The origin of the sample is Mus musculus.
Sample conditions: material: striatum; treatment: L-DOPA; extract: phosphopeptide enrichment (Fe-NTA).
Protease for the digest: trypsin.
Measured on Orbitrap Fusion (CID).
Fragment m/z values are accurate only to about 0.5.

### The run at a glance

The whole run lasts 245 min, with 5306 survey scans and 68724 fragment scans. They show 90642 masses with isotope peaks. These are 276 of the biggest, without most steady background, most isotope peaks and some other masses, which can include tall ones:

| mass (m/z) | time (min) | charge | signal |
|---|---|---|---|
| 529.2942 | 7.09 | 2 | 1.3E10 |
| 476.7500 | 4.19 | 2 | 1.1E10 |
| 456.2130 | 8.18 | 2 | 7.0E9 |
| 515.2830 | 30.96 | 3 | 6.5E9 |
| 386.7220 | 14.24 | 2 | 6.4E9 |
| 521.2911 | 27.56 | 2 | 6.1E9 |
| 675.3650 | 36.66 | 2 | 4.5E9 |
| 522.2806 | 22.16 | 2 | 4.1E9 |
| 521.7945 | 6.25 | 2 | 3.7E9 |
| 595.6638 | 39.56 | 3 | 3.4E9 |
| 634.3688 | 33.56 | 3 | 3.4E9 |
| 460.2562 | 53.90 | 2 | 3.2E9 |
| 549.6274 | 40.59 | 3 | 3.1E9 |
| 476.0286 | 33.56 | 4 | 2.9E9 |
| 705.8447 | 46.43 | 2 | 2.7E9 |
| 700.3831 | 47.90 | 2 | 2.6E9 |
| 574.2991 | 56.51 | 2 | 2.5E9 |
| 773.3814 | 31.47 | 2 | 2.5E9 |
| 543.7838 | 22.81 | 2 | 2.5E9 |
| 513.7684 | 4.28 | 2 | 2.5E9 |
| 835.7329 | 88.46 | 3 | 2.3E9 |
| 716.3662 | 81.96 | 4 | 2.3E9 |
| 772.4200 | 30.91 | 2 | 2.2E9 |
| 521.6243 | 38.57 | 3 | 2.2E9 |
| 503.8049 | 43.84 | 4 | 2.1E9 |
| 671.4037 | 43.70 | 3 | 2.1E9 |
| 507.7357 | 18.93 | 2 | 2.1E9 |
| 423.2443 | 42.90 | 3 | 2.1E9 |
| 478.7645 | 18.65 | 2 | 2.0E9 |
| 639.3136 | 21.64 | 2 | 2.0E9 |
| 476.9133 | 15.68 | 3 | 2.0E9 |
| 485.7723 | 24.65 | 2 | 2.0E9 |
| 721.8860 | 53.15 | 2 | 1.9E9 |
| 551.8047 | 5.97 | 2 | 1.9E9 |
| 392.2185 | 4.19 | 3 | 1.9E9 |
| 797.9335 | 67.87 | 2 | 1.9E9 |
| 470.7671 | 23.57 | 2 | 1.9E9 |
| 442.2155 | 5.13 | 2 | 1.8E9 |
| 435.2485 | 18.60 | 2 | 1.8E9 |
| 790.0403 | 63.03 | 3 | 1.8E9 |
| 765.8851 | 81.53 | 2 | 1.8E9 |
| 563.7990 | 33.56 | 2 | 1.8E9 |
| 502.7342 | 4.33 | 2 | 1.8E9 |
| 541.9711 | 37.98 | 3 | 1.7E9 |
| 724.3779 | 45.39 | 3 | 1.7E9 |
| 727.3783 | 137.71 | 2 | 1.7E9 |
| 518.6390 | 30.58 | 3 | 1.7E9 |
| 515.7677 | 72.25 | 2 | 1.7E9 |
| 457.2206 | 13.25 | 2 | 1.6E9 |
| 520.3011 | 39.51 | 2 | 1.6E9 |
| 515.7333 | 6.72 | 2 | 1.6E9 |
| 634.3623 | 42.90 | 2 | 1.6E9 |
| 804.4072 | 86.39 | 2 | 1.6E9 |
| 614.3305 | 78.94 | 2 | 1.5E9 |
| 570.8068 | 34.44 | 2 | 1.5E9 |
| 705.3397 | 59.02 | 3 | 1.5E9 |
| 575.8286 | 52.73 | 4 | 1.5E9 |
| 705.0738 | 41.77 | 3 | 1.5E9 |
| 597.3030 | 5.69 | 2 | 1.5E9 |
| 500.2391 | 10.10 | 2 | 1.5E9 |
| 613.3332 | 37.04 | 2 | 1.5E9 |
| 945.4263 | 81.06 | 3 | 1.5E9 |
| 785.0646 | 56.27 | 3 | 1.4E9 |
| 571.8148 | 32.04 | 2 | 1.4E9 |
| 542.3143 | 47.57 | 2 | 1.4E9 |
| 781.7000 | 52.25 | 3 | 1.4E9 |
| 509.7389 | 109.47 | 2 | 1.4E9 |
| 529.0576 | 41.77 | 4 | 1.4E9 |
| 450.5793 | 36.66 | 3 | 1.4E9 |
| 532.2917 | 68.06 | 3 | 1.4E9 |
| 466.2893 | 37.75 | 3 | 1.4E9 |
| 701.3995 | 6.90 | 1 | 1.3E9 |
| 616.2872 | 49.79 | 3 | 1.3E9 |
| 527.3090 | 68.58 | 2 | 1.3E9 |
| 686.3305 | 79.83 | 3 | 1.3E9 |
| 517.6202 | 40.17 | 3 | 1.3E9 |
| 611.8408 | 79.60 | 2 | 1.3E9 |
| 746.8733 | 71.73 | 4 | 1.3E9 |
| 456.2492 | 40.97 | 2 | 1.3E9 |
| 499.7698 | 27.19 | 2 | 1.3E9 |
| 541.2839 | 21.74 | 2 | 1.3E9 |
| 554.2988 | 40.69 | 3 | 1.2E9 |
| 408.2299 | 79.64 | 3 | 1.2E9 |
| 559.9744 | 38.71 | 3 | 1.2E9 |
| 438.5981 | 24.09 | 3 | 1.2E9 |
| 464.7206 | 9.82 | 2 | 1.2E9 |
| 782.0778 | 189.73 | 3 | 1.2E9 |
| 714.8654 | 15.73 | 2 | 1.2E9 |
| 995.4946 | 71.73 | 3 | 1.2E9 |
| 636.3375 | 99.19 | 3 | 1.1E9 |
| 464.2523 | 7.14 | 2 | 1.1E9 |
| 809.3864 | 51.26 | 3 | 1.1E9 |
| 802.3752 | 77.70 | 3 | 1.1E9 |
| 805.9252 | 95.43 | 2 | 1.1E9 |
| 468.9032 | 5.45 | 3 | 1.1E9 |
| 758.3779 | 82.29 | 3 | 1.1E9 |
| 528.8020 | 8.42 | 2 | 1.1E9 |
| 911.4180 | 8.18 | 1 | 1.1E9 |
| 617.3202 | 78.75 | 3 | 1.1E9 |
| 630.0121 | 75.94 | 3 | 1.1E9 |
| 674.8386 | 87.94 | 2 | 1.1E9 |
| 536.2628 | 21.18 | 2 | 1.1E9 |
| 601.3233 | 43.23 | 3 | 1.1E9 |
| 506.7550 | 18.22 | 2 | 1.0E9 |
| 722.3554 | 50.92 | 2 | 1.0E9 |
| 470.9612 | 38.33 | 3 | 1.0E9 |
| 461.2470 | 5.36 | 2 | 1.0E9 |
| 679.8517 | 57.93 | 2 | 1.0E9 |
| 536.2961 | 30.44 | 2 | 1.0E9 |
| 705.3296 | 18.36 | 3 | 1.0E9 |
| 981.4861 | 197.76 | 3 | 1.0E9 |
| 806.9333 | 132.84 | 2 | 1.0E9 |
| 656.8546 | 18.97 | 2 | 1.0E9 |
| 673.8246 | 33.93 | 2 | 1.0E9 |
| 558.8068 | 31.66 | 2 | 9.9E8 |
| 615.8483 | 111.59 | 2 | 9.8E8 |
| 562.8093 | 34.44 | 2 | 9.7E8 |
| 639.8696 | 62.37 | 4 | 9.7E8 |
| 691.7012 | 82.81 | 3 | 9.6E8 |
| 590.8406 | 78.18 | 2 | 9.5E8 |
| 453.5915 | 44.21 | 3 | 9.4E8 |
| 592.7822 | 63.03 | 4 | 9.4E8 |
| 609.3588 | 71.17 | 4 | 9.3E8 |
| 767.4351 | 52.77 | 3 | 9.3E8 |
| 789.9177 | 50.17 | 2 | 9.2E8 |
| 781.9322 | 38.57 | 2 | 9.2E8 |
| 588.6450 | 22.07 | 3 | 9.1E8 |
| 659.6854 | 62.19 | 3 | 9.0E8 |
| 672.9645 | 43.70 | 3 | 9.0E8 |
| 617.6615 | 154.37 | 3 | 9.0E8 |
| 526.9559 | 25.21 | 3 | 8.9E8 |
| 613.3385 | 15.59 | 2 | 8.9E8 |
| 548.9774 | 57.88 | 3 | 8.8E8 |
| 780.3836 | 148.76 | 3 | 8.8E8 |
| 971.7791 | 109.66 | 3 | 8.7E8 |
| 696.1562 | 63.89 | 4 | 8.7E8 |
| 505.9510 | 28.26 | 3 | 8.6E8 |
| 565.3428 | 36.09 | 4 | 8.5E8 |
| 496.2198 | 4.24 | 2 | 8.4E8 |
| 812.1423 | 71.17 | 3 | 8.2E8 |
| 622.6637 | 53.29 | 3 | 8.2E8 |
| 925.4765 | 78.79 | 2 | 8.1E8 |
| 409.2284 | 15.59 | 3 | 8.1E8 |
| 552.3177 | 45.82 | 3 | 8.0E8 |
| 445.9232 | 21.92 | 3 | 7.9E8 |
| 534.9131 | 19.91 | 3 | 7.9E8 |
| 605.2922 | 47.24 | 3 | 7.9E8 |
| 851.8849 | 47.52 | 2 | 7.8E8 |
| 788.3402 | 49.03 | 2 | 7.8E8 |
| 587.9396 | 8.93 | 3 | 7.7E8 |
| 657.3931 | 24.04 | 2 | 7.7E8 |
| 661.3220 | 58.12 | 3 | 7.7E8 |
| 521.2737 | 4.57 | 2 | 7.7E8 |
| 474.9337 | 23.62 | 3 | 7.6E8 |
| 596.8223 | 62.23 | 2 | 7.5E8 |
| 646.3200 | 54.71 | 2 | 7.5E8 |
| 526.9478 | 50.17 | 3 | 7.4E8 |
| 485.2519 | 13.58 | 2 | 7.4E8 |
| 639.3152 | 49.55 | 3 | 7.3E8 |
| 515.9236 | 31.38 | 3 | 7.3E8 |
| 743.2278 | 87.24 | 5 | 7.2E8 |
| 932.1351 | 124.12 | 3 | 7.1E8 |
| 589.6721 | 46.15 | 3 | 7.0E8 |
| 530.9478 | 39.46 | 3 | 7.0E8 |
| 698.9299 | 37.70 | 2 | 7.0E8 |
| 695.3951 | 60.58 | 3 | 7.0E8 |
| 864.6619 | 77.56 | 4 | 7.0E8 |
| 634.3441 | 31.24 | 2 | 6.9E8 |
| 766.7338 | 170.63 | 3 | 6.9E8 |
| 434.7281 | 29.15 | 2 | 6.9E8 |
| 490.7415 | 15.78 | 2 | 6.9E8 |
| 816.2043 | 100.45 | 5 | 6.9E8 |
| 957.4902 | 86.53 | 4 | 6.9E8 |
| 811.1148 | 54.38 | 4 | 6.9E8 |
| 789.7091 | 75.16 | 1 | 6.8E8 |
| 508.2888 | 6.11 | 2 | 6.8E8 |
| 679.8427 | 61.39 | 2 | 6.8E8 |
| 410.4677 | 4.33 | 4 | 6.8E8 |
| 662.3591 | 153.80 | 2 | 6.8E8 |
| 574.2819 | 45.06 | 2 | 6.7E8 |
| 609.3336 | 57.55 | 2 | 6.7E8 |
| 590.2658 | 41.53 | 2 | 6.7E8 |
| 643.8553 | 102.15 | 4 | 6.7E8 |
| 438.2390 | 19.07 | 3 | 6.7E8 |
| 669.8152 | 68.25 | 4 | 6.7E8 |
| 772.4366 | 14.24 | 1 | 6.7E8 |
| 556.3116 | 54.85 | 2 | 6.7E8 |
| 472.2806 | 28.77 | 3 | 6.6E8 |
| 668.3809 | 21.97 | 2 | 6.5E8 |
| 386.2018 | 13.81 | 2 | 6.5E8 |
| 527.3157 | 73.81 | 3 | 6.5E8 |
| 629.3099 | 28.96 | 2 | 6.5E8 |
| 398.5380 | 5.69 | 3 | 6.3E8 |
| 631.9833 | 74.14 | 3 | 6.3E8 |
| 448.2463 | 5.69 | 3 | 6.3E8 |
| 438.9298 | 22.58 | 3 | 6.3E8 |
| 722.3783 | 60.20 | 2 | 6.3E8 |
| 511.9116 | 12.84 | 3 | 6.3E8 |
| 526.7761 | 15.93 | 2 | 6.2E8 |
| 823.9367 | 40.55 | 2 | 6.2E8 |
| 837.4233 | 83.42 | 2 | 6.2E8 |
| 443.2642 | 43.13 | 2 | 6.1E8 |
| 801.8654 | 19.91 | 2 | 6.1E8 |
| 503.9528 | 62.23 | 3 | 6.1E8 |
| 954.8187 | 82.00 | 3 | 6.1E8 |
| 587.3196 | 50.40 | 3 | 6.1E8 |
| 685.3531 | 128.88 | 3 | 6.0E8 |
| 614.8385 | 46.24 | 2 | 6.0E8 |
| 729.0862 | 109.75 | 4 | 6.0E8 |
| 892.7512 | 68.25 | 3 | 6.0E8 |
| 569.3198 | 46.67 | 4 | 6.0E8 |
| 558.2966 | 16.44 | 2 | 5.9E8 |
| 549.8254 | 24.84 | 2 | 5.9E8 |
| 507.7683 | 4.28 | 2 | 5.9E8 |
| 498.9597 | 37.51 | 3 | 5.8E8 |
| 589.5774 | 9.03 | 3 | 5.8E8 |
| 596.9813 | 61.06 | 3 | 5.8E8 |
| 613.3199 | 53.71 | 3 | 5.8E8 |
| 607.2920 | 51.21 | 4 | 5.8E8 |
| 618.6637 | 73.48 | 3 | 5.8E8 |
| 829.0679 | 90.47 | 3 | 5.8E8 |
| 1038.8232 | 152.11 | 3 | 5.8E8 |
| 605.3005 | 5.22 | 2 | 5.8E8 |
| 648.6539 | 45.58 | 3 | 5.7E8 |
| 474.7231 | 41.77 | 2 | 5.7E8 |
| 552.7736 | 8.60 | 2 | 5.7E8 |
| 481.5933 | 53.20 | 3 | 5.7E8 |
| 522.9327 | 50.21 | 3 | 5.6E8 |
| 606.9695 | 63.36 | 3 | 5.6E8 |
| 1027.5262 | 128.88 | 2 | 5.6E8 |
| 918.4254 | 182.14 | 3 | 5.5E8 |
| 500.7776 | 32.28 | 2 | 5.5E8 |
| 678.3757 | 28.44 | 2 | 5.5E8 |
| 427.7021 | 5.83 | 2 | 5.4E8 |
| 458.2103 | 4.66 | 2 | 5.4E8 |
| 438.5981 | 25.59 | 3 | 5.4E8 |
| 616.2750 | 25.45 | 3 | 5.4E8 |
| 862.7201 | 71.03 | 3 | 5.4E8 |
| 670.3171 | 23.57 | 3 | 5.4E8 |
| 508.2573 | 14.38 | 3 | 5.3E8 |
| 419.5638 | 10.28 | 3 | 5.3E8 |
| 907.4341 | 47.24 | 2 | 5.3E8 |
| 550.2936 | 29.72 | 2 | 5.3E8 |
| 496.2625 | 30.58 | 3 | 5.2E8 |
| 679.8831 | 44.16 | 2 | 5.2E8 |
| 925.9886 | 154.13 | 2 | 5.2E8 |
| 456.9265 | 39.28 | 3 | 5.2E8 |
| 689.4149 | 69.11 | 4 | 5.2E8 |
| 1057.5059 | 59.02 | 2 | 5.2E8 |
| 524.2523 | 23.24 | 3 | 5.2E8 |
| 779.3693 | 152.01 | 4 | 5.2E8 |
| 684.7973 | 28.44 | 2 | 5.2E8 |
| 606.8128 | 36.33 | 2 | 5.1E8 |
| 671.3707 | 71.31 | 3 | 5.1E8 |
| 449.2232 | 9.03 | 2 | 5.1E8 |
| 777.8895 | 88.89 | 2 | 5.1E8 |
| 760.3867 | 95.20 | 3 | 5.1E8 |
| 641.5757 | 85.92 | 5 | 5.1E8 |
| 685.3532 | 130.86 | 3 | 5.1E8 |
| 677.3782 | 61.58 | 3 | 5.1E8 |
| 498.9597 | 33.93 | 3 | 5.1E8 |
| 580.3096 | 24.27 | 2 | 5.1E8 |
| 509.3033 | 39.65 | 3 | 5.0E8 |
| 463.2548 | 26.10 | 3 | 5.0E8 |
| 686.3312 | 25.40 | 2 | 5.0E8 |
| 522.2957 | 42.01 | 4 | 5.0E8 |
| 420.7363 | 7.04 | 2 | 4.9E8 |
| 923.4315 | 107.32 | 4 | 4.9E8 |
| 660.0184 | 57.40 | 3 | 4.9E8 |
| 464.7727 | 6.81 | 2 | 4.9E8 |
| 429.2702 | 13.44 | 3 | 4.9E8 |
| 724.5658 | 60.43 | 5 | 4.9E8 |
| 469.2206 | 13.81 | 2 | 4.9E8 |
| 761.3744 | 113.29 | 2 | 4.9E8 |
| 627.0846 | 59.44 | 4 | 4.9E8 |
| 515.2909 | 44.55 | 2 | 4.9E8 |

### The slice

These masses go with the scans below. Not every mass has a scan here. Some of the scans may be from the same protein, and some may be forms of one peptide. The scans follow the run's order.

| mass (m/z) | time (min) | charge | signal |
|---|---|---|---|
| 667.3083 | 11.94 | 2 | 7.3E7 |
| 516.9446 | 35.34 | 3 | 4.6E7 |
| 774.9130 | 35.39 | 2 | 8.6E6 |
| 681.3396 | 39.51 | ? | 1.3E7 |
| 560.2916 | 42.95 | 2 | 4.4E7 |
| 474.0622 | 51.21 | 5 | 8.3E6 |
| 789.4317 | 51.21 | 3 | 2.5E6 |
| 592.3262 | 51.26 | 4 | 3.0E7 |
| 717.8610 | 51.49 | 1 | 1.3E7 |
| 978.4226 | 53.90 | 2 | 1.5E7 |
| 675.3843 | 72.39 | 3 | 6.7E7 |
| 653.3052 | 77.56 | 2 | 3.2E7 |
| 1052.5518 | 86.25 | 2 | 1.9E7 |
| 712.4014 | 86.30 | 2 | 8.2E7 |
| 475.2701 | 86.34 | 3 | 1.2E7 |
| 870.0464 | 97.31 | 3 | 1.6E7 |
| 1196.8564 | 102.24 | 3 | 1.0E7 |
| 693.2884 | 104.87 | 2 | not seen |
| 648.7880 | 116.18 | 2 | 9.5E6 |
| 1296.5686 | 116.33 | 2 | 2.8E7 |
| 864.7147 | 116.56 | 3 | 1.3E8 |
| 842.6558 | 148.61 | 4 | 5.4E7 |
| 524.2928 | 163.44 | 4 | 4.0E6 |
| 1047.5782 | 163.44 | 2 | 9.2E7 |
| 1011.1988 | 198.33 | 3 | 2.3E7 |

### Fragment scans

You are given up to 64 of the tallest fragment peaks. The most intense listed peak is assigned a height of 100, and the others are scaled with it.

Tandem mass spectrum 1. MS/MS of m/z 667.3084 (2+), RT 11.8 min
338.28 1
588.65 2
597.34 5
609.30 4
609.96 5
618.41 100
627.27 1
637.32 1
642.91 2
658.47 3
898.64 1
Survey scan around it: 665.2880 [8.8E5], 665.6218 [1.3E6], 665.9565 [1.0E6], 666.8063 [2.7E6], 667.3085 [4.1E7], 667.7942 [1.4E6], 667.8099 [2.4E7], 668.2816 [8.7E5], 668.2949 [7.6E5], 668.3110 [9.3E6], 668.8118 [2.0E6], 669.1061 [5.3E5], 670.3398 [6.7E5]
Fragment annotation: prec-H3PO4++ 618.41, prec-H2O++ 658.47, y2 338.28, b6-H3PO4 898.64
Top candidate: (tmt)-EAERNS(ph)YR
Probability: 0.55

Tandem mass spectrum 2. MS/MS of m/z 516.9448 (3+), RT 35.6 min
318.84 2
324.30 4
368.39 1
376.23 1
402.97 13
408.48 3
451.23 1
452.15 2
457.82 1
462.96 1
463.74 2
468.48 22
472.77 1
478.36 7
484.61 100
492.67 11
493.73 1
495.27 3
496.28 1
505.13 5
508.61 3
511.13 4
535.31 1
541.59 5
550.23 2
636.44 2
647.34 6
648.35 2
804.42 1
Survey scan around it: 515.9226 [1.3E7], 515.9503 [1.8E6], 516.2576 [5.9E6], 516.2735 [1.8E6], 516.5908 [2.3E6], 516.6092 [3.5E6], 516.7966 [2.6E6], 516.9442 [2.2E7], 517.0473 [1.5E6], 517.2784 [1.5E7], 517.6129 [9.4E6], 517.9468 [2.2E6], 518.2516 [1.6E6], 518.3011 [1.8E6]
Fragment annotation: prec-H3PO4+++ 484.61, b2 468.48, b6-H3PO4++ 402.97, y7++ 492.67, y4 647.34, y8++ 541.59, prec-H2O+++ 511.13, y4++ 324.30, y6-H3PO4++ 408.48, b8-H3PO4++ 495.27, y4 isotope 648.35, b4 636.44, b6-H3PO4 804.42
Top candidate: (tmt)-THPAVS(ph)PSSK(tmt)
Probability: 0.99

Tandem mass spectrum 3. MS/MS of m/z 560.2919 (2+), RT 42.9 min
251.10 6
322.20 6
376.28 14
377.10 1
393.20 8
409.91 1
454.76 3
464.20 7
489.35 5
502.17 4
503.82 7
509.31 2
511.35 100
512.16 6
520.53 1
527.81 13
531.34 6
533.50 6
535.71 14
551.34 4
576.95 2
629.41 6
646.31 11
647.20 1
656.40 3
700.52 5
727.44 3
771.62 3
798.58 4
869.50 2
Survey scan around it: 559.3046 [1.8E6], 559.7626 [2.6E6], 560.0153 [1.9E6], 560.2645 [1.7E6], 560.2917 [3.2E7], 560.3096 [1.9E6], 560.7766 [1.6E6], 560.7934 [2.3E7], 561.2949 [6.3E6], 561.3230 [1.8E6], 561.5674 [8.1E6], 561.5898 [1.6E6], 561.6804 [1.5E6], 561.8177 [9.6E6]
Fragment annotation: prec-H3PO4++ 511.35, y1 376.28, b7-H3PO4 646.31, b4 393.20, b5 464.20, y7++ 503.82, b3 322.20, y4-H3PO4 629.41, b2 251.10, y2 489.35, y5-H3PO4 700.52, prec-H2O++ 551.34, y5 798.58, y3 656.40, y7-H3PO4++ 454.76, y4 727.44, y6-H3PO4 771.62, y6 869.50, y1 isotope 377.10, b7-H3PO4 isotope 647.20
Top candidate: (ac)-AHAAAS(ph)IK(tmt)
Probability: 0.99

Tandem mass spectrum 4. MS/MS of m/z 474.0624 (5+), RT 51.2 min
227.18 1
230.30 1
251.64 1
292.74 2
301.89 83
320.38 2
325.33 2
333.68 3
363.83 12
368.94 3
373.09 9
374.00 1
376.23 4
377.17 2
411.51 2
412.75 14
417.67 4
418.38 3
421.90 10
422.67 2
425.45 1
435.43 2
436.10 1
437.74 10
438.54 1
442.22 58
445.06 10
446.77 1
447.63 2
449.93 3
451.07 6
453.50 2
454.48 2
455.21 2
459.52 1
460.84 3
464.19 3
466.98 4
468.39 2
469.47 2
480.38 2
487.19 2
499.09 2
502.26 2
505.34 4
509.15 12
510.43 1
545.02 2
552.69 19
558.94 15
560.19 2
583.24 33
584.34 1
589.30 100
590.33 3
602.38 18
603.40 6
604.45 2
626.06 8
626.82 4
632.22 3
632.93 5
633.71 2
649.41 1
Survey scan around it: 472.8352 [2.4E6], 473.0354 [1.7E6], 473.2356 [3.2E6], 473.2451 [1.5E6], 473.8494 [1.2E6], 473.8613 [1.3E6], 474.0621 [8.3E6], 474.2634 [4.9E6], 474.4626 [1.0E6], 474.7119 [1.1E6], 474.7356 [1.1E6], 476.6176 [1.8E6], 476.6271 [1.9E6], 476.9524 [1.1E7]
Fragment annotation: b11+++ 589.30, y3++ 301.89, b2-H2O 442.22, b8-H3PO4++ 583.24, y6++ 552.69, y3 602.38, b7++ 558.94, b6++ or y5++ 509.15, b8+++ 421.90, b7+++ 373.09, y7++ 626.06, y3 isotope 603.40, y2 505.34, y1 376.23
Top candidate: (tmt)-TERHS(ph)PVFSGK(tmt)PEK(tmt)
Probability: 0.98

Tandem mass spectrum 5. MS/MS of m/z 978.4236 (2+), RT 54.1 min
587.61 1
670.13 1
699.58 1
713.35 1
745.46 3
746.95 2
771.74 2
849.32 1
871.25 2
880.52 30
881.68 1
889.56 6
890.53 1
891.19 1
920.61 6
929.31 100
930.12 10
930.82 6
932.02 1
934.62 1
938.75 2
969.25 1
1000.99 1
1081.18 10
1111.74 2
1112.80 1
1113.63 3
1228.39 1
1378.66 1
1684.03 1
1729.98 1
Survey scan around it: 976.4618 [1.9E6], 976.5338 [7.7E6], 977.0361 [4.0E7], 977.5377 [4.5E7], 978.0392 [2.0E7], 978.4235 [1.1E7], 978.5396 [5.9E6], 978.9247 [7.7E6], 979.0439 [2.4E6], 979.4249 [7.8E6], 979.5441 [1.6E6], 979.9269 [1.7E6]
Fragment annotation: prec-H3PO4++ 929.31, b4-H3PO4 880.52, b3-H3PO4 713.35, b4-H3PO4 isotope 881.68
Top candidate: (tmt)-K(tmt)GS(ph)S(ph)EESVDEDR
Probability: 0.80

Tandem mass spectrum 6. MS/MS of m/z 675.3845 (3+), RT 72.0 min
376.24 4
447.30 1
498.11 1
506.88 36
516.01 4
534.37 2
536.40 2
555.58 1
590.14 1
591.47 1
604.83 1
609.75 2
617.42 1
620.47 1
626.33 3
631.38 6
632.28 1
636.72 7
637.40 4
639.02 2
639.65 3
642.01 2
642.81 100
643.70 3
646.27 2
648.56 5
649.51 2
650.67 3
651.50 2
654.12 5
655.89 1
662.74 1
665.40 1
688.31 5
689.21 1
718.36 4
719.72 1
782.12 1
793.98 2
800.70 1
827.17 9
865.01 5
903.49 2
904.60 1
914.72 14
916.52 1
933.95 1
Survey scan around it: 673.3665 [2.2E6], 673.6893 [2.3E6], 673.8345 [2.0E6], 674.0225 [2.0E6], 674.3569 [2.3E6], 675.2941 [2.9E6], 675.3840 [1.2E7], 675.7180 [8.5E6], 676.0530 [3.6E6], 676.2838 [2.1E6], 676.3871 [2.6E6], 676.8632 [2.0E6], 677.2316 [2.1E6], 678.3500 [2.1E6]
Fragment annotation: prec-H3PO4+++ 642.81, b5-H3PO4++ 506.88, y7 914.72, y4 631.38, b8-H3PO4++ 648.56, b8-H2O++ 688.31, y1 376.24, y5 718.36, y3 534.37, y4 isotope 632.28
Top candidate: (tmt)-NEK(tmt)LS(ph)PVSPSAK(tmt)
Probability: 0.99

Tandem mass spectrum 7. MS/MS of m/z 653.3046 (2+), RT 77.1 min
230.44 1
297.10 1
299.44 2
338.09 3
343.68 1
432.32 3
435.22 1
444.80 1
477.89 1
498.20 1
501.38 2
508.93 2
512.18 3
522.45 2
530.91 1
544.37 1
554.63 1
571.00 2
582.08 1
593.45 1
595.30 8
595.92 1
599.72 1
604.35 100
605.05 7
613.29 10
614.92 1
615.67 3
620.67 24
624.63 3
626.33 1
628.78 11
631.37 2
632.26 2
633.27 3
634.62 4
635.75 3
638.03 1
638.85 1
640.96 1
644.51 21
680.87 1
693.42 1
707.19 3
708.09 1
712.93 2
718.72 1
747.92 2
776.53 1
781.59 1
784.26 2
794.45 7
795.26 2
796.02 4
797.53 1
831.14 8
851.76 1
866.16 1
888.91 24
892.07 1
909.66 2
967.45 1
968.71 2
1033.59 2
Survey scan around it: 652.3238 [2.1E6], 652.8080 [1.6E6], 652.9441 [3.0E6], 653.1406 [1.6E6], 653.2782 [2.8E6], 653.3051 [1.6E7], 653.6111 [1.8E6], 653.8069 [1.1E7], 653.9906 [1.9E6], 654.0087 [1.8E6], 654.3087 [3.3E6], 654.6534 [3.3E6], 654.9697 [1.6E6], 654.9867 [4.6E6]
Fragment annotation: prec-H3PO4++ 604.35, prec-H2O++ 644.51, y7 794.45, b2 512.18, y4 522.45, y8 909.66, b8-H3PO4 1033.59, y7 isotope 795.26
Top candidate: (tmt)-S(ph)DSNASFLR
Probability: 0.95

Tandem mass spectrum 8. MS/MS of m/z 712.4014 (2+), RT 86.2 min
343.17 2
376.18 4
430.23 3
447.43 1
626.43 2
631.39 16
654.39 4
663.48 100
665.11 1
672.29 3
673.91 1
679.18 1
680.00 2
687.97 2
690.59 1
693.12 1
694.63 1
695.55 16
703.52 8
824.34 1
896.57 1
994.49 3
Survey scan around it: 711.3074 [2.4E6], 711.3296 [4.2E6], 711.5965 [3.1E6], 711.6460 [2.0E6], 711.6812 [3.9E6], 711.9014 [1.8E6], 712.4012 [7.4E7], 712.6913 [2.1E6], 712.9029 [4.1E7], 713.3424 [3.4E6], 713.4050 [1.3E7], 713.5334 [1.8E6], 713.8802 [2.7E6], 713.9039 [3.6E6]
Fragment annotation: prec-H3PO4++ 663.48, b5-H3PO4 695.55, y4 631.39, prec-H2O++ 703.52, y1 376.18, y7 994.49, b4 626.43, y7-H3PO4 896.57
Top candidate: (tmt)-LSPVS(ph)PSAK(tmt)
Probability: 0.98

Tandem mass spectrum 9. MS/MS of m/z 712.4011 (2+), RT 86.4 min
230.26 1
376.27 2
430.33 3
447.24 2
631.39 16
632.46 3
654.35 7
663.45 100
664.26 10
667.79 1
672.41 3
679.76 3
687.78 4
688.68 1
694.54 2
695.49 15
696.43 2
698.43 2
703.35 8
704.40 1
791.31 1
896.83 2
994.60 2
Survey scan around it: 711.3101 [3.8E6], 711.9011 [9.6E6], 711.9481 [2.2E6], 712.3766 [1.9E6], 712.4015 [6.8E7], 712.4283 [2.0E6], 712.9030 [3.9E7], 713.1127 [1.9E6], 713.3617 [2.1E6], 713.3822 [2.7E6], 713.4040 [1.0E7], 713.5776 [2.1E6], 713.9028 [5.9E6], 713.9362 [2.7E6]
Fragment annotation: prec-H3PO4++ 663.45, y4 631.39, b5-H3PO4 695.49, prec-H2O++ 703.35, y4 isotope 632.46, y1 376.27, b5-H3PO4 isotope 696.43
Top candidate: (tmt)-LSPVS(ph)PSAK(tmt)
Probability: 0.95

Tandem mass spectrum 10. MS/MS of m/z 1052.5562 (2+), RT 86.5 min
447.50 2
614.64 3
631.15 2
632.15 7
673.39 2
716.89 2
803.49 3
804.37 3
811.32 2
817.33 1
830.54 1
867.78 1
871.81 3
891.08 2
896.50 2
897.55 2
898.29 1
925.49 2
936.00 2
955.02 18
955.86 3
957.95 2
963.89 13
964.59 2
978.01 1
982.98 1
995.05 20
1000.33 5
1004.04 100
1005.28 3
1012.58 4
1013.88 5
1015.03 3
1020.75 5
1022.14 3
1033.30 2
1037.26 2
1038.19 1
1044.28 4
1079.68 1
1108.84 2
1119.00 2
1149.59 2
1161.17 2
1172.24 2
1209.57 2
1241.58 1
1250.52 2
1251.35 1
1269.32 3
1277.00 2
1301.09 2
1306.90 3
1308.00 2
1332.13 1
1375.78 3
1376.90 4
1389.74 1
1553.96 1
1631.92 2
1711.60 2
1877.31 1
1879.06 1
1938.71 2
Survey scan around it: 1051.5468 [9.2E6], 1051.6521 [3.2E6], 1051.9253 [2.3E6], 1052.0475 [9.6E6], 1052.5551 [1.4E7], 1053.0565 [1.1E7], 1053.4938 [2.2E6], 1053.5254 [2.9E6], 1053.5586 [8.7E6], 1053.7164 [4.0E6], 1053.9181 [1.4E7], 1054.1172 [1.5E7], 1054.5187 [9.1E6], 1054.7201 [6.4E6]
Fragment annotation: prec-H3PO4++ 1004.04, b5-H3PO4 1012.58, b7 1306.90, b8-H3PO4 1375.78, b7 isotope 1308.00, y7-H3PO4 896.50
Top candidate: (tmt)-NEK(tmt)LS(ph)PVS(ph)PSAK(tmt)
Probability: 0.95
Other contenders: (tmt)-NEK(tmt)LS(ph)PVSPS(ph)AK(tmt), 0.05

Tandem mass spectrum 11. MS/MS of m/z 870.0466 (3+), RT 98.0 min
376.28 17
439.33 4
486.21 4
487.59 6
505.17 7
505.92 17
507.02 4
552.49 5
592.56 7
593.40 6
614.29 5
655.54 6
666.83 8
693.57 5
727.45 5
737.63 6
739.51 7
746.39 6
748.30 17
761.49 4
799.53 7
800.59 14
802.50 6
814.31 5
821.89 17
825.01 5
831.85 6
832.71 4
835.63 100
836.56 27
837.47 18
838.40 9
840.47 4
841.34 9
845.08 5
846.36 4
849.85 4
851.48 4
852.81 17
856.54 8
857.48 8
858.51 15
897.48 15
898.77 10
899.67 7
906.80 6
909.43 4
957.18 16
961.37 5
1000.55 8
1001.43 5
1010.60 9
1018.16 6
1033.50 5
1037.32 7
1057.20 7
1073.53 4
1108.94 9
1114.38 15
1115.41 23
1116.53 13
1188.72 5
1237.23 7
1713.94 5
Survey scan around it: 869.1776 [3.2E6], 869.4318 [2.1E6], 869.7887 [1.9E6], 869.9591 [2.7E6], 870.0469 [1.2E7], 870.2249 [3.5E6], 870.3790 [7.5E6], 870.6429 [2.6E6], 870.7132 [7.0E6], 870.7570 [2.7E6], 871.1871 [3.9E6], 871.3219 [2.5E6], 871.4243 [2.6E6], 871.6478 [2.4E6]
Fragment annotation: b13-H3PO4++ 835.63, y1 376.28, y7++ 505.92, y11++ 748.30, y6 897.48, b7 1114.38, y7 1010.60, b5 857.48, b12++ 856.54, y5 840.47, b14-H3PO4++ 909.43
Top candidate: (tmt)-ES(ph)ESDQEPEEEIGM(ox)TSEK(tmt)
Probability: 0.55
Other contenders: (tmt)-ESES(ph)DQEPEEEIGM(ox)TSEK(tmt), 0.40

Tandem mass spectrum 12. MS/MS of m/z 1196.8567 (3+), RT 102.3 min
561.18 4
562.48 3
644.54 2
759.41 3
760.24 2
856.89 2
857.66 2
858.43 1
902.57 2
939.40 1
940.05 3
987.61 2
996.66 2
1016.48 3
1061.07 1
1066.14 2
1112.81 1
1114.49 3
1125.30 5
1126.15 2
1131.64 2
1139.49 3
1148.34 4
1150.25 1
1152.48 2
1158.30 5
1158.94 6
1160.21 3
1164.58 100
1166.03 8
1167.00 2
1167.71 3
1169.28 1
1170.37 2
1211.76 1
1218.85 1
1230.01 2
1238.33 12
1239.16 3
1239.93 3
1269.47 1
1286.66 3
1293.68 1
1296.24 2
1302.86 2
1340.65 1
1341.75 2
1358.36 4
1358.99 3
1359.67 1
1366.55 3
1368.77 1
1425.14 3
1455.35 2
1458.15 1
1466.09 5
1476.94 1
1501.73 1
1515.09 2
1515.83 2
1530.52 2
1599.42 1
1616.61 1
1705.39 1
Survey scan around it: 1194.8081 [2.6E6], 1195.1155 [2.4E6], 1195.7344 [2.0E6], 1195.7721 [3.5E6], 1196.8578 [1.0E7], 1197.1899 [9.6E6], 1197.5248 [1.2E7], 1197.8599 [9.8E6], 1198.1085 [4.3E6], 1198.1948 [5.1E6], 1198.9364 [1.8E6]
Fragment annotation: prec-H3PO4+++ 1164.58, y19++ 1238.33, y17++ 1125.30, b22-H3PO4++ 1466.09, y4 561.18, b5-H3PO4 759.41, b7 1114.49, b7-H3PO4 1016.48, y21++ 1366.55, b23-H3PO4++ 1530.52, y20++ 1302.86, b5-H3PO4 isotope 760.24
Top candidate: (tmt)-ES(ph)ESDQEPEEEIGMTSEK(tmt)NPQDEQER
Probability: 0.45
Other contenders: (tmt)-ESES(ph)DQEPEEEIGMTSEK(tmt)NPQDEQER, 0.40

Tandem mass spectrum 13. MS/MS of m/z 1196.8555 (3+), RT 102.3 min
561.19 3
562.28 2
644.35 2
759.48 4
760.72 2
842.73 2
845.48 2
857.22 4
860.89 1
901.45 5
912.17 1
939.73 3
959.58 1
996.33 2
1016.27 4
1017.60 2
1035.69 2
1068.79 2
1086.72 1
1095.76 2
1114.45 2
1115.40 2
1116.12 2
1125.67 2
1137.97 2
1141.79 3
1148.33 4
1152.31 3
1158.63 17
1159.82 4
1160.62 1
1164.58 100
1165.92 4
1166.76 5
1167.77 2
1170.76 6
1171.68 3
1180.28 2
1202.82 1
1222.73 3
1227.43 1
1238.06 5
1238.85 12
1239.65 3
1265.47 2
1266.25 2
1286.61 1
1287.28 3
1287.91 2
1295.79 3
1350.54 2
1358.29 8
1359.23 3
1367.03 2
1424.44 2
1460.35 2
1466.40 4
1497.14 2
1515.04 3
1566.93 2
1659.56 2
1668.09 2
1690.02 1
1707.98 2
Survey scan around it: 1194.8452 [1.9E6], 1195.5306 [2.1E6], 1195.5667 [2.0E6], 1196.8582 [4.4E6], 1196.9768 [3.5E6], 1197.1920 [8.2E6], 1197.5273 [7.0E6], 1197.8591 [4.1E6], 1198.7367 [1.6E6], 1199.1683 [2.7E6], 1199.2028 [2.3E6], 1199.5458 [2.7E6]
Fragment annotation: prec-H3PO4+++ 1164.58, b18-H3PO4++ 1238.85, y19++ 1238.06, b5 857.22, b7-H3PO4 1016.27, b5-H3PO4 759.48, y4 561.19, y14++ 939.73, b19-H3PO4++ 1295.79, y22++ 1424.44
Top candidate: (tmt)-ESES(ph)DQEPEEEIGMTSEK(tmt)NPQDEQER
Probability: 0.45
Other contenders: (tmt)-ES(ph)ESDQEPEEEIGMTSEK(tmt)NPQDEQER, 0.45

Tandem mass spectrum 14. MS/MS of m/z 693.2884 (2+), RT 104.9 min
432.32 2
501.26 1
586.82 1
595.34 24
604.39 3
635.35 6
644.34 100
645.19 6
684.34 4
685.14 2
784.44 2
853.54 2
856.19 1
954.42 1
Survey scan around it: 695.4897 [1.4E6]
Fragment annotation: prec-H3PO4++ 644.34, prec-H2O++ 684.34, b2 432.32, b6-H3PO4 853.54, b5 784.44, b3-H3PO4 501.26
Top candidate: (tmt)-SDS(ph)NAS(ph)FLR
Probability: 0.98

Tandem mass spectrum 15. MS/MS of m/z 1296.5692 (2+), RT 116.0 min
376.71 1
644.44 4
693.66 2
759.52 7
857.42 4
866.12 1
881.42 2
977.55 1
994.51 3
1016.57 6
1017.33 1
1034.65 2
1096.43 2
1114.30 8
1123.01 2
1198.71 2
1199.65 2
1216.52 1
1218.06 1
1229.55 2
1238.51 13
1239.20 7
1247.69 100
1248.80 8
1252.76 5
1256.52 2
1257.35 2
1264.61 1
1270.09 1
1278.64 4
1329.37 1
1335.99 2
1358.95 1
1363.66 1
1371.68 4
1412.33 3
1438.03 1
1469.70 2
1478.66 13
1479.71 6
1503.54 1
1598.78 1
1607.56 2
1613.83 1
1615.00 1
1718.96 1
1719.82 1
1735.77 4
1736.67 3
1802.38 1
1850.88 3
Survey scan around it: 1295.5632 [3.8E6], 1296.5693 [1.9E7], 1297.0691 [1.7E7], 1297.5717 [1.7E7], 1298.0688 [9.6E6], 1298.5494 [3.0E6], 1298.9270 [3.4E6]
Fragment annotation: prec-H3PO4++ 1247.69, y11 1478.66, b7 1114.30, b7-H3PO4 1016.57, y11 isotope 1479.71, y9 1252.76, b5 857.42, b10-H3PO4 1371.68, y13 1735.77, b4-H3PO4 644.44, y7 994.51, y13 isotope 1736.67, y14 1850.88, b7-H2O 1096.43, y6 881.42, y10-H2O 1363.66
Top candidate: (tmt)-ES(ph)ESDQEPEEEIGMTSEK(tmt)
Probability: 0.55
Other contenders: (tmt)-ESES(ph)DQEPEEEIGMTSEK(tmt), 0.45

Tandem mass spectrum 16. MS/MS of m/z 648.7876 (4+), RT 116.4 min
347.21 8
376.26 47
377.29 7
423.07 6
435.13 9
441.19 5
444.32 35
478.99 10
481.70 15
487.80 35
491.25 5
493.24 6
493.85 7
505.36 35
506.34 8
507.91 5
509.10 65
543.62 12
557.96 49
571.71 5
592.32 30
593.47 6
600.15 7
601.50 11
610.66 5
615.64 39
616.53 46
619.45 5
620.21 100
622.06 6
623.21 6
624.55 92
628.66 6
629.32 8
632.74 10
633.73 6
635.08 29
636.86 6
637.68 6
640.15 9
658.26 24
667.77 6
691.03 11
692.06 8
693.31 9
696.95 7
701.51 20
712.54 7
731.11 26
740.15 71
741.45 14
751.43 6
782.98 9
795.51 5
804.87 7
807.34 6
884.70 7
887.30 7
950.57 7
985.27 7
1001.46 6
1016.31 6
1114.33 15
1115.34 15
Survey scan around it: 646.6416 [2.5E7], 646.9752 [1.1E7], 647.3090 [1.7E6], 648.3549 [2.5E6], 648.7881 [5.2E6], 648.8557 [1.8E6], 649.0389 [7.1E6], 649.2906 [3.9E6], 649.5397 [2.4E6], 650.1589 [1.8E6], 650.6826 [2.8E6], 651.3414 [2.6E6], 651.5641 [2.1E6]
Fragment annotation: prec-H3PO4++++ 624.55, y11++ 740.15, y1 376.26, y2 505.36, y3 592.32, b7 1114.33, y4 693.31, y4++ 347.21, y2 isotope 506.34, y1 isotope 377.29, b6 985.27, b14++ 950.57, b6-H3PO4 887.30, y3 isotope 593.47, b7-H3PO4 1016.31
Top candidate: (tmt)-ES(ph)ESDQEPEEEIGMTSEK(tmt)
Probability: 0.45
Other contenders: (tmt)-ESES(ph)DQEPEEEIGMTSEK(tmt), 0.45

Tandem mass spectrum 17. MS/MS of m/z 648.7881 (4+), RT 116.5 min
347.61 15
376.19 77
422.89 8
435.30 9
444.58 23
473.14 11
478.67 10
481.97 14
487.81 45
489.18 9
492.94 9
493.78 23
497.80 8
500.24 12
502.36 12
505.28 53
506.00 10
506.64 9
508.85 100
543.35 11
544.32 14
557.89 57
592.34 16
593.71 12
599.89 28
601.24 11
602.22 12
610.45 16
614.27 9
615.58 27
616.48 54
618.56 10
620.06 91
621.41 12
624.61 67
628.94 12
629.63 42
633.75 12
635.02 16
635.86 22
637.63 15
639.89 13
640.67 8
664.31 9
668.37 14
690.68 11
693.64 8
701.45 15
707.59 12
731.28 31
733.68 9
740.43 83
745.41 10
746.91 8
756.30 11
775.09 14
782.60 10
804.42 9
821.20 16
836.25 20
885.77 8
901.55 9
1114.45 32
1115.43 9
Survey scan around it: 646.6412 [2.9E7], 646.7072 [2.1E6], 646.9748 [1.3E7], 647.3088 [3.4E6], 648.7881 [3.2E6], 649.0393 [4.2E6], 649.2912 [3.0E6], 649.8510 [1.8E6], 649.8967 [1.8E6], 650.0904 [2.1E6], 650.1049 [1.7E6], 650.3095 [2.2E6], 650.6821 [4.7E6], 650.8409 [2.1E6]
Fragment annotation: y1 376.19, prec-H3PO4++++ 624.61, y2 505.28, b7 1114.45, y3 592.34, y12++ 804.42, b14-H3PO4++ 901.55, b7 isotope 1115.43, y4 693.64
Top candidate: (tmt)-ES(ph)ESDQEPEEEIGMTSEK(tmt)
Probability: 0.45
Other contenders: (tmt)-ESES(ph)DQEPEEEIGMTSEK(tmt), 0.45

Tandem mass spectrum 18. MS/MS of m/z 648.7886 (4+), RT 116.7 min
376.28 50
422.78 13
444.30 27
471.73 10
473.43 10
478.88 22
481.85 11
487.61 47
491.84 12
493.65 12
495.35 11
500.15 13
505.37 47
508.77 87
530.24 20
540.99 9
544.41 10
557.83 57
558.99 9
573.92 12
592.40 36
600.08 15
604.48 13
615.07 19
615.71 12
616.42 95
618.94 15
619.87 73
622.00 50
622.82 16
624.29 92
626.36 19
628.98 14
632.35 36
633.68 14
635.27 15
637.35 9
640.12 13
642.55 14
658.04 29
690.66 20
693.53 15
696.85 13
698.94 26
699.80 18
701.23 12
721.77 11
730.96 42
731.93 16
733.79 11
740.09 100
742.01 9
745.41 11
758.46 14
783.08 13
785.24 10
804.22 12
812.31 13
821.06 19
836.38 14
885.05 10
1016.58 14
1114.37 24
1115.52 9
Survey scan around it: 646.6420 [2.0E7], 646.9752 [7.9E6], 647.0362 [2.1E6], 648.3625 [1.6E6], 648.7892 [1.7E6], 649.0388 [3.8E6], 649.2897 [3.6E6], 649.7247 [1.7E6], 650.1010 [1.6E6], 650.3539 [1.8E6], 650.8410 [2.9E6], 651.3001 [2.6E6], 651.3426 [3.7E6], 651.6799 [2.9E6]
Fragment annotation: y11++ 740.09, prec-H3PO4++++ 624.29, b9-H3PO4++ 622.00, y1 376.28, y2 505.37, y3 592.40, b7 1114.37, y4 693.53, b13++ 885.05, b7 isotope 1115.52, b3-H2O 637.35
Top candidate: (tmt)-ES(ph)ESDQEPEEEIGMTSEK(tmt)
Probability: 0.50
Other contenders: (tmt)-ESES(ph)DQEPEEEIGMTSEK(tmt), 0.40

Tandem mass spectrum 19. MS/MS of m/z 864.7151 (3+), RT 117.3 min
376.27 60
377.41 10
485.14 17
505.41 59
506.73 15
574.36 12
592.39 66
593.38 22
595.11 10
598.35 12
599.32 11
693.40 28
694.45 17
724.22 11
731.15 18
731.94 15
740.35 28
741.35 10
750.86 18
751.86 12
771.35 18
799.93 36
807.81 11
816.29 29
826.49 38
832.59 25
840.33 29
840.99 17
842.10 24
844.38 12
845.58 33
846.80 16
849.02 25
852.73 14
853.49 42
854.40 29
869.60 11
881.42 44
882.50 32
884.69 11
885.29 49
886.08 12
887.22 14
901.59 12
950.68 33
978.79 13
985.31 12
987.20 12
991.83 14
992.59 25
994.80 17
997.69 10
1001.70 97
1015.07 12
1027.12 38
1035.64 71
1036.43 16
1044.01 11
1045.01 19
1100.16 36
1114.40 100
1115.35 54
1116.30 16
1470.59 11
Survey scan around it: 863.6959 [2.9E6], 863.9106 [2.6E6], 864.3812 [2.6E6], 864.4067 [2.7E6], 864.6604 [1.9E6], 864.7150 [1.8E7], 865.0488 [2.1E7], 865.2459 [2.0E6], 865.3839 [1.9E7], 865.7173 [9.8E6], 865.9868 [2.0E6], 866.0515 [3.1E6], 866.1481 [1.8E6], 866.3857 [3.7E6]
Fragment annotation: b7 1114.40, b16-H2O++ 1035.64, y3 592.39, y1 376.27, y2 505.41, b7 isotope 1115.35, b13++ 885.29, y6 881.42, b17-H2O++ 1100.16, b11++ 799.93, b14++ 950.68, y6 isotope 882.50, y4 693.40, y11++ 740.35, y3 isotope 593.38, b11-H3PO4++ 750.86, y3-H2O 574.36, b6 985.31, b14-H3PO4++ 901.59, b4-H2O 724.22, b12-H3PO4++ 807.81, y1 isotope 377.41
Top candidate: (tmt)-ES(ph)ESDQEPEEEIGMTSEK(tmt)
Probability: 0.60
Other contenders: (tmt)-ESES(ph)DQEPEEEIGMTSEK(tmt), 0.30

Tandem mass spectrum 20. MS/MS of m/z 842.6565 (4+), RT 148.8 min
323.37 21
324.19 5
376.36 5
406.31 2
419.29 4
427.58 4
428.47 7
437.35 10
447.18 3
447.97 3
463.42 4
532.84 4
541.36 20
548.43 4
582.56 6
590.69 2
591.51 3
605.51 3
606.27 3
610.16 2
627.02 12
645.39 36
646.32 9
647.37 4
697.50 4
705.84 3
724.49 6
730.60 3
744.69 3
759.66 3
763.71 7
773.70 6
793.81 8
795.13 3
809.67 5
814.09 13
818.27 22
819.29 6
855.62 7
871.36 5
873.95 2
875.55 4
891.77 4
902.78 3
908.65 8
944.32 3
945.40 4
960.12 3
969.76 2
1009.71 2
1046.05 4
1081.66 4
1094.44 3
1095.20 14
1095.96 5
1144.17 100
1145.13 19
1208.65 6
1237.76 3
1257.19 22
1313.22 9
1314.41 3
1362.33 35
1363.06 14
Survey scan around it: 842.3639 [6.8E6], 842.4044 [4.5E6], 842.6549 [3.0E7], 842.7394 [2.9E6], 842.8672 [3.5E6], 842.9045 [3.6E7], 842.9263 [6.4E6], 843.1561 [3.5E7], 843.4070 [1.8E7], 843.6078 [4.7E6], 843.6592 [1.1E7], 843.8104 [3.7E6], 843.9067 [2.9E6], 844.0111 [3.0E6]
Fragment annotation: b15++ 1144.17, y4 645.39, b19++ 1362.33, b17++ 1257.19, prec-H3PO4++++ 818.27, y8++ or y13+++ 541.36, y21++ 1363.06, b15-H3PO4++ 1095.20, y4 isotope 646.32, b19-H3PO4++ 1313.22, y6 855.62, y1 376.36, y8 1081.66, y3 548.43, y2 447.18, b14++ 1094.44
Top candidate: (tmt)-K(tmt)GS(ph)S(ph)EES(ph)VDEDRGLVPEPLPTAK(tmt)
Probability: 0.75

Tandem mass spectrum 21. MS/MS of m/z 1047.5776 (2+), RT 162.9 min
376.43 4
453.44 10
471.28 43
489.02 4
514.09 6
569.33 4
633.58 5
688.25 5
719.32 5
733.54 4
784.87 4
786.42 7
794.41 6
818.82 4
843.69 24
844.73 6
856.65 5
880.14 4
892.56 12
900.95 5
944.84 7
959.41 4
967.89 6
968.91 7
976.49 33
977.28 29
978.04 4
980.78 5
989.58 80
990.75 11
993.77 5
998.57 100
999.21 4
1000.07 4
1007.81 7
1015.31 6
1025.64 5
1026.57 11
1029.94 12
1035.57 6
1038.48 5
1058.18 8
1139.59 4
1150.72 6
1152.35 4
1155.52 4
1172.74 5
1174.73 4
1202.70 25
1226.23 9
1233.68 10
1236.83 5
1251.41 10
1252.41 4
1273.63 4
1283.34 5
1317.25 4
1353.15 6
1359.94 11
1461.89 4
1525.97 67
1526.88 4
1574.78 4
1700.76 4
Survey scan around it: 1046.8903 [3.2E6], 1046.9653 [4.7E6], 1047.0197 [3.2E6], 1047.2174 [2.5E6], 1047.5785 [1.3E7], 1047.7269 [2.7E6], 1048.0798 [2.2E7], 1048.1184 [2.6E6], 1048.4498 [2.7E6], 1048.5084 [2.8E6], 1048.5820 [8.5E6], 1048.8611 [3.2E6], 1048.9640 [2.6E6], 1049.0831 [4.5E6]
Fragment annotation: prec-H3PO4++ 998.57, y12 1525.97, b3-H3PO4 471.28, y9 1202.70, y6 843.69, b6 892.56, b9 1251.41, b9-H2O 1233.68, y7 944.84, y6 isotope 844.73, b8 1150.72, b6-H3PO4 794.41, y4 633.58, y12 isotope 1526.88, b11 1461.89, y1 376.43, b3 569.33, b9 isotope 1252.41
Top candidate: (tmt)-ATS(ph)PLIEETPIGSIK(tmt)
Probability: 0.90
Other contenders: (tmt)-AT(ph)SPLIEETPIGSIK(tmt), 0.10

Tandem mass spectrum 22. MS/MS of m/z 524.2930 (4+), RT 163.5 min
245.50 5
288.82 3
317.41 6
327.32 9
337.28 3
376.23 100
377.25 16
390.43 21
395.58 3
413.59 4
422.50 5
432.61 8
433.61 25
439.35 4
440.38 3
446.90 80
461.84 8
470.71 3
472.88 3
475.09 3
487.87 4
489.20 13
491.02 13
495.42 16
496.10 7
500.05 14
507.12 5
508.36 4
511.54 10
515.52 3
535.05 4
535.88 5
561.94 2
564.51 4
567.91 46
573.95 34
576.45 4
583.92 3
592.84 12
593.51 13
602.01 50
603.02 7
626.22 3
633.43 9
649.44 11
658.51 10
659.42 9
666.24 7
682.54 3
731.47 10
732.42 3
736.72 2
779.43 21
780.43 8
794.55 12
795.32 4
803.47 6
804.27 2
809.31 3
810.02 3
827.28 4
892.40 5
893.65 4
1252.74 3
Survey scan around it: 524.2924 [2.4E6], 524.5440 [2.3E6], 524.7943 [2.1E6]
Same neutral mass as scan 21, at another charge. Shared peaks include that scan's b6, y1 and y4.
Fragment annotation: y1 376.23, b6++ 446.90, y9++ 602.01, b5++ 390.43, b5 779.43, y1 isotope 377.25, prec-H3PO4++++ 500.05, y2 489.20, y9-H2O++ 592.84, b6-H3PO4 or b13-H2O++ 794.55, y10-H2O++ 649.44, y10++ 658.51, b11++ 731.47, b7++ 511.54, y4 633.43, b5 isotope 780.43, b4 666.24, b13++ 803.47, b6 892.40, y3 576.45, y3++ 288.82, b11-H3PO4++ 682.54, y7++ 472.88
Top candidate: (tmt)-ATS(ph)PLIEETPIGSIK(tmt)
Probability: 0.90
Other contenders: (tmt)-AT(ph)SPLIEETPIGSIK(tmt), 0.10

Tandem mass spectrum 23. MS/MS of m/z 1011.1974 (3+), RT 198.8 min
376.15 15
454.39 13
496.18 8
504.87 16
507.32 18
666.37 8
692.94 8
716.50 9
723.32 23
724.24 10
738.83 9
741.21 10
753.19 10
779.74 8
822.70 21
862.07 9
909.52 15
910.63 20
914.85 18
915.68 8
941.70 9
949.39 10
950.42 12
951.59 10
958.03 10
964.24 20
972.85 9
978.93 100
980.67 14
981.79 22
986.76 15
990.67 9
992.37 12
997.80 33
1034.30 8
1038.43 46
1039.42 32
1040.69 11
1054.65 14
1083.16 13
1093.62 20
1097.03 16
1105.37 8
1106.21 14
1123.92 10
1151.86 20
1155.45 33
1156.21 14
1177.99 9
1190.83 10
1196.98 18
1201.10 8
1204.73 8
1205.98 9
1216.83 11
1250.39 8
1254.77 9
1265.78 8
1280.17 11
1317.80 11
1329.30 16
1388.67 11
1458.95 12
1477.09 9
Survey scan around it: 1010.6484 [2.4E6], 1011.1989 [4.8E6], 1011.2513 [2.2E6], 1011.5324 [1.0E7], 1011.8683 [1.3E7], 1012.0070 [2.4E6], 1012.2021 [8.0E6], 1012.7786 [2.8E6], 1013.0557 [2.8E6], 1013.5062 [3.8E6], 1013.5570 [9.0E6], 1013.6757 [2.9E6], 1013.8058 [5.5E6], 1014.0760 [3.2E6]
Fragment annotation: prec-H3PO4+++ 978.93, y7 1038.43, b16++ 997.80, b19++ 1155.45, y7 isotope 1039.42, y4 723.32, y12++ or y5 822.70, y15++ 964.24, y8 1151.86, y14++ or y15-H3PO4++ 914.85, y2 507.32, b7++ 504.87, y1 376.15, b6 909.52, b2 454.39, b17-H3PO4++ 992.37, b11 1388.67, b10 1317.80, y4 isotope 724.24, y11++ 738.83, b4 666.37, b9 1204.73
Top candidate: (tmt)-SHLVNEVPVLAS(ph)PDLLSEVSEMK(tmt)
Probability: 0.98

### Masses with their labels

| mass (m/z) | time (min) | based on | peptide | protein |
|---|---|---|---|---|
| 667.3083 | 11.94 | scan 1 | (tmt)-EAERNS(ph)YR (uncertain) | Ank2, if the peptide is right |
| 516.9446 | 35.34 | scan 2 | (tmt)-THPAVS(ph)PSSK(tmt) | Ank2 |
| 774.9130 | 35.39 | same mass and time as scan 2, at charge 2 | (tmt)-THPAVS(ph)PSSK(tmt) | Ank2 |
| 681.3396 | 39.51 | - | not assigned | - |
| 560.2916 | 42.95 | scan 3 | (ac)-AHAAAS(ph)IK(tmt) | a variant or close relative of Ank2 |
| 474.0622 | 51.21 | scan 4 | (tmt)-TERHS(ph)PVFSGK(tmt)PEK(tmt) | Ank2 |
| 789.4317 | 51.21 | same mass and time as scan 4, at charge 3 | (tmt)-TERHS(ph)PVFSGK(tmt)PEK(tmt) | Ank2 |
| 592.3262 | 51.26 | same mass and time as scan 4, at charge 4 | (tmt)-TERHS(ph)PVFSGK(tmt)PEK(tmt) | Ank2 |
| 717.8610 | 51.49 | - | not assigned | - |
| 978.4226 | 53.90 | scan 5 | (tmt)-K(tmt)GS(ph)S(ph)EESVDEDR (uncertain) | Ank2, if the peptide is right |
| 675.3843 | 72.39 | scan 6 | (tmt)-NEK(tmt)LS(ph)PVSPSAK(tmt) | Ank2 |
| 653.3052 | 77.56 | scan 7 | (tmt)-S(ph)DSNASFLR | Ank2 |
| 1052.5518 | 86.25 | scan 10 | (tmt)-NEK(tmt)LS(ph)PVS(ph)PSAK(tmt) (site uncertain) | Ank2 |
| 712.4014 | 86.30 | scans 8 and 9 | (tmt)-LSPVS(ph)PSAK(tmt) | Ank2 |
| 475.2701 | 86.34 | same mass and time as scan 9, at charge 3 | (tmt)-LSPVS(ph)PSAK(tmt) | Ank2 |
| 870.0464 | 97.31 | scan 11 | (tmt)-ES(ph)ESDQEPEEEIGM(ox)TSEK(tmt) (site uncertain) | Ank2 |
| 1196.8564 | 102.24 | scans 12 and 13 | (tmt)-ES(ph)ESDQEPEEEIGMTSEK(tmt)NPQDEQER (site uncertain) | a variant or close relative of Ank2 |
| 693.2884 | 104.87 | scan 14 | (tmt)-SDS(ph)NAS(ph)FLR | Ank2 |
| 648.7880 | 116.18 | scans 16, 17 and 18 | (tmt)-ES(ph)ESDQEPEEEIGMTSEK(tmt) (site uncertain) | Ank2 |
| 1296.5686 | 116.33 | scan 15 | (tmt)-ES(ph)ESDQEPEEEIGMTSEK(tmt) (site uncertain) | Ank2 |
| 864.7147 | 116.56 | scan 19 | (tmt)-ES(ph)ESDQEPEEEIGMTSEK(tmt) (site uncertain) | Ank2 |
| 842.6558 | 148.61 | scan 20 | (tmt)-K(tmt)GS(ph)S(ph)EES(ph)VDEDRGLVPEPLPTAK(tmt) (uncertain) | Ank2, if the peptide is right |
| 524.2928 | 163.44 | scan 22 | (tmt)-ATS(ph)PLIEETPIGSIK(tmt) (site uncertain) | Ank2 |
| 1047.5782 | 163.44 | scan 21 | (tmt)-ATS(ph)PLIEETPIGSIK(tmt) (site uncertain) | Ank2 |
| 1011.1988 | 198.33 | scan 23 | (tmt)-SHLVNEVPVLAS(ph)PDLLSEVSEMK(tmt) | Ank2 |

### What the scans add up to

- Scans 2, 3, 4, 6, 7, 8, 9, 10, 11, 12, 13, 14, 15, 16, 17, 18, 19, 21, 22 and 23: 10 peptides of Ankyrin-2 (Ank2, Q8C8R3) or of its close relatives. Scans 1, 5 and 20 may belong here too.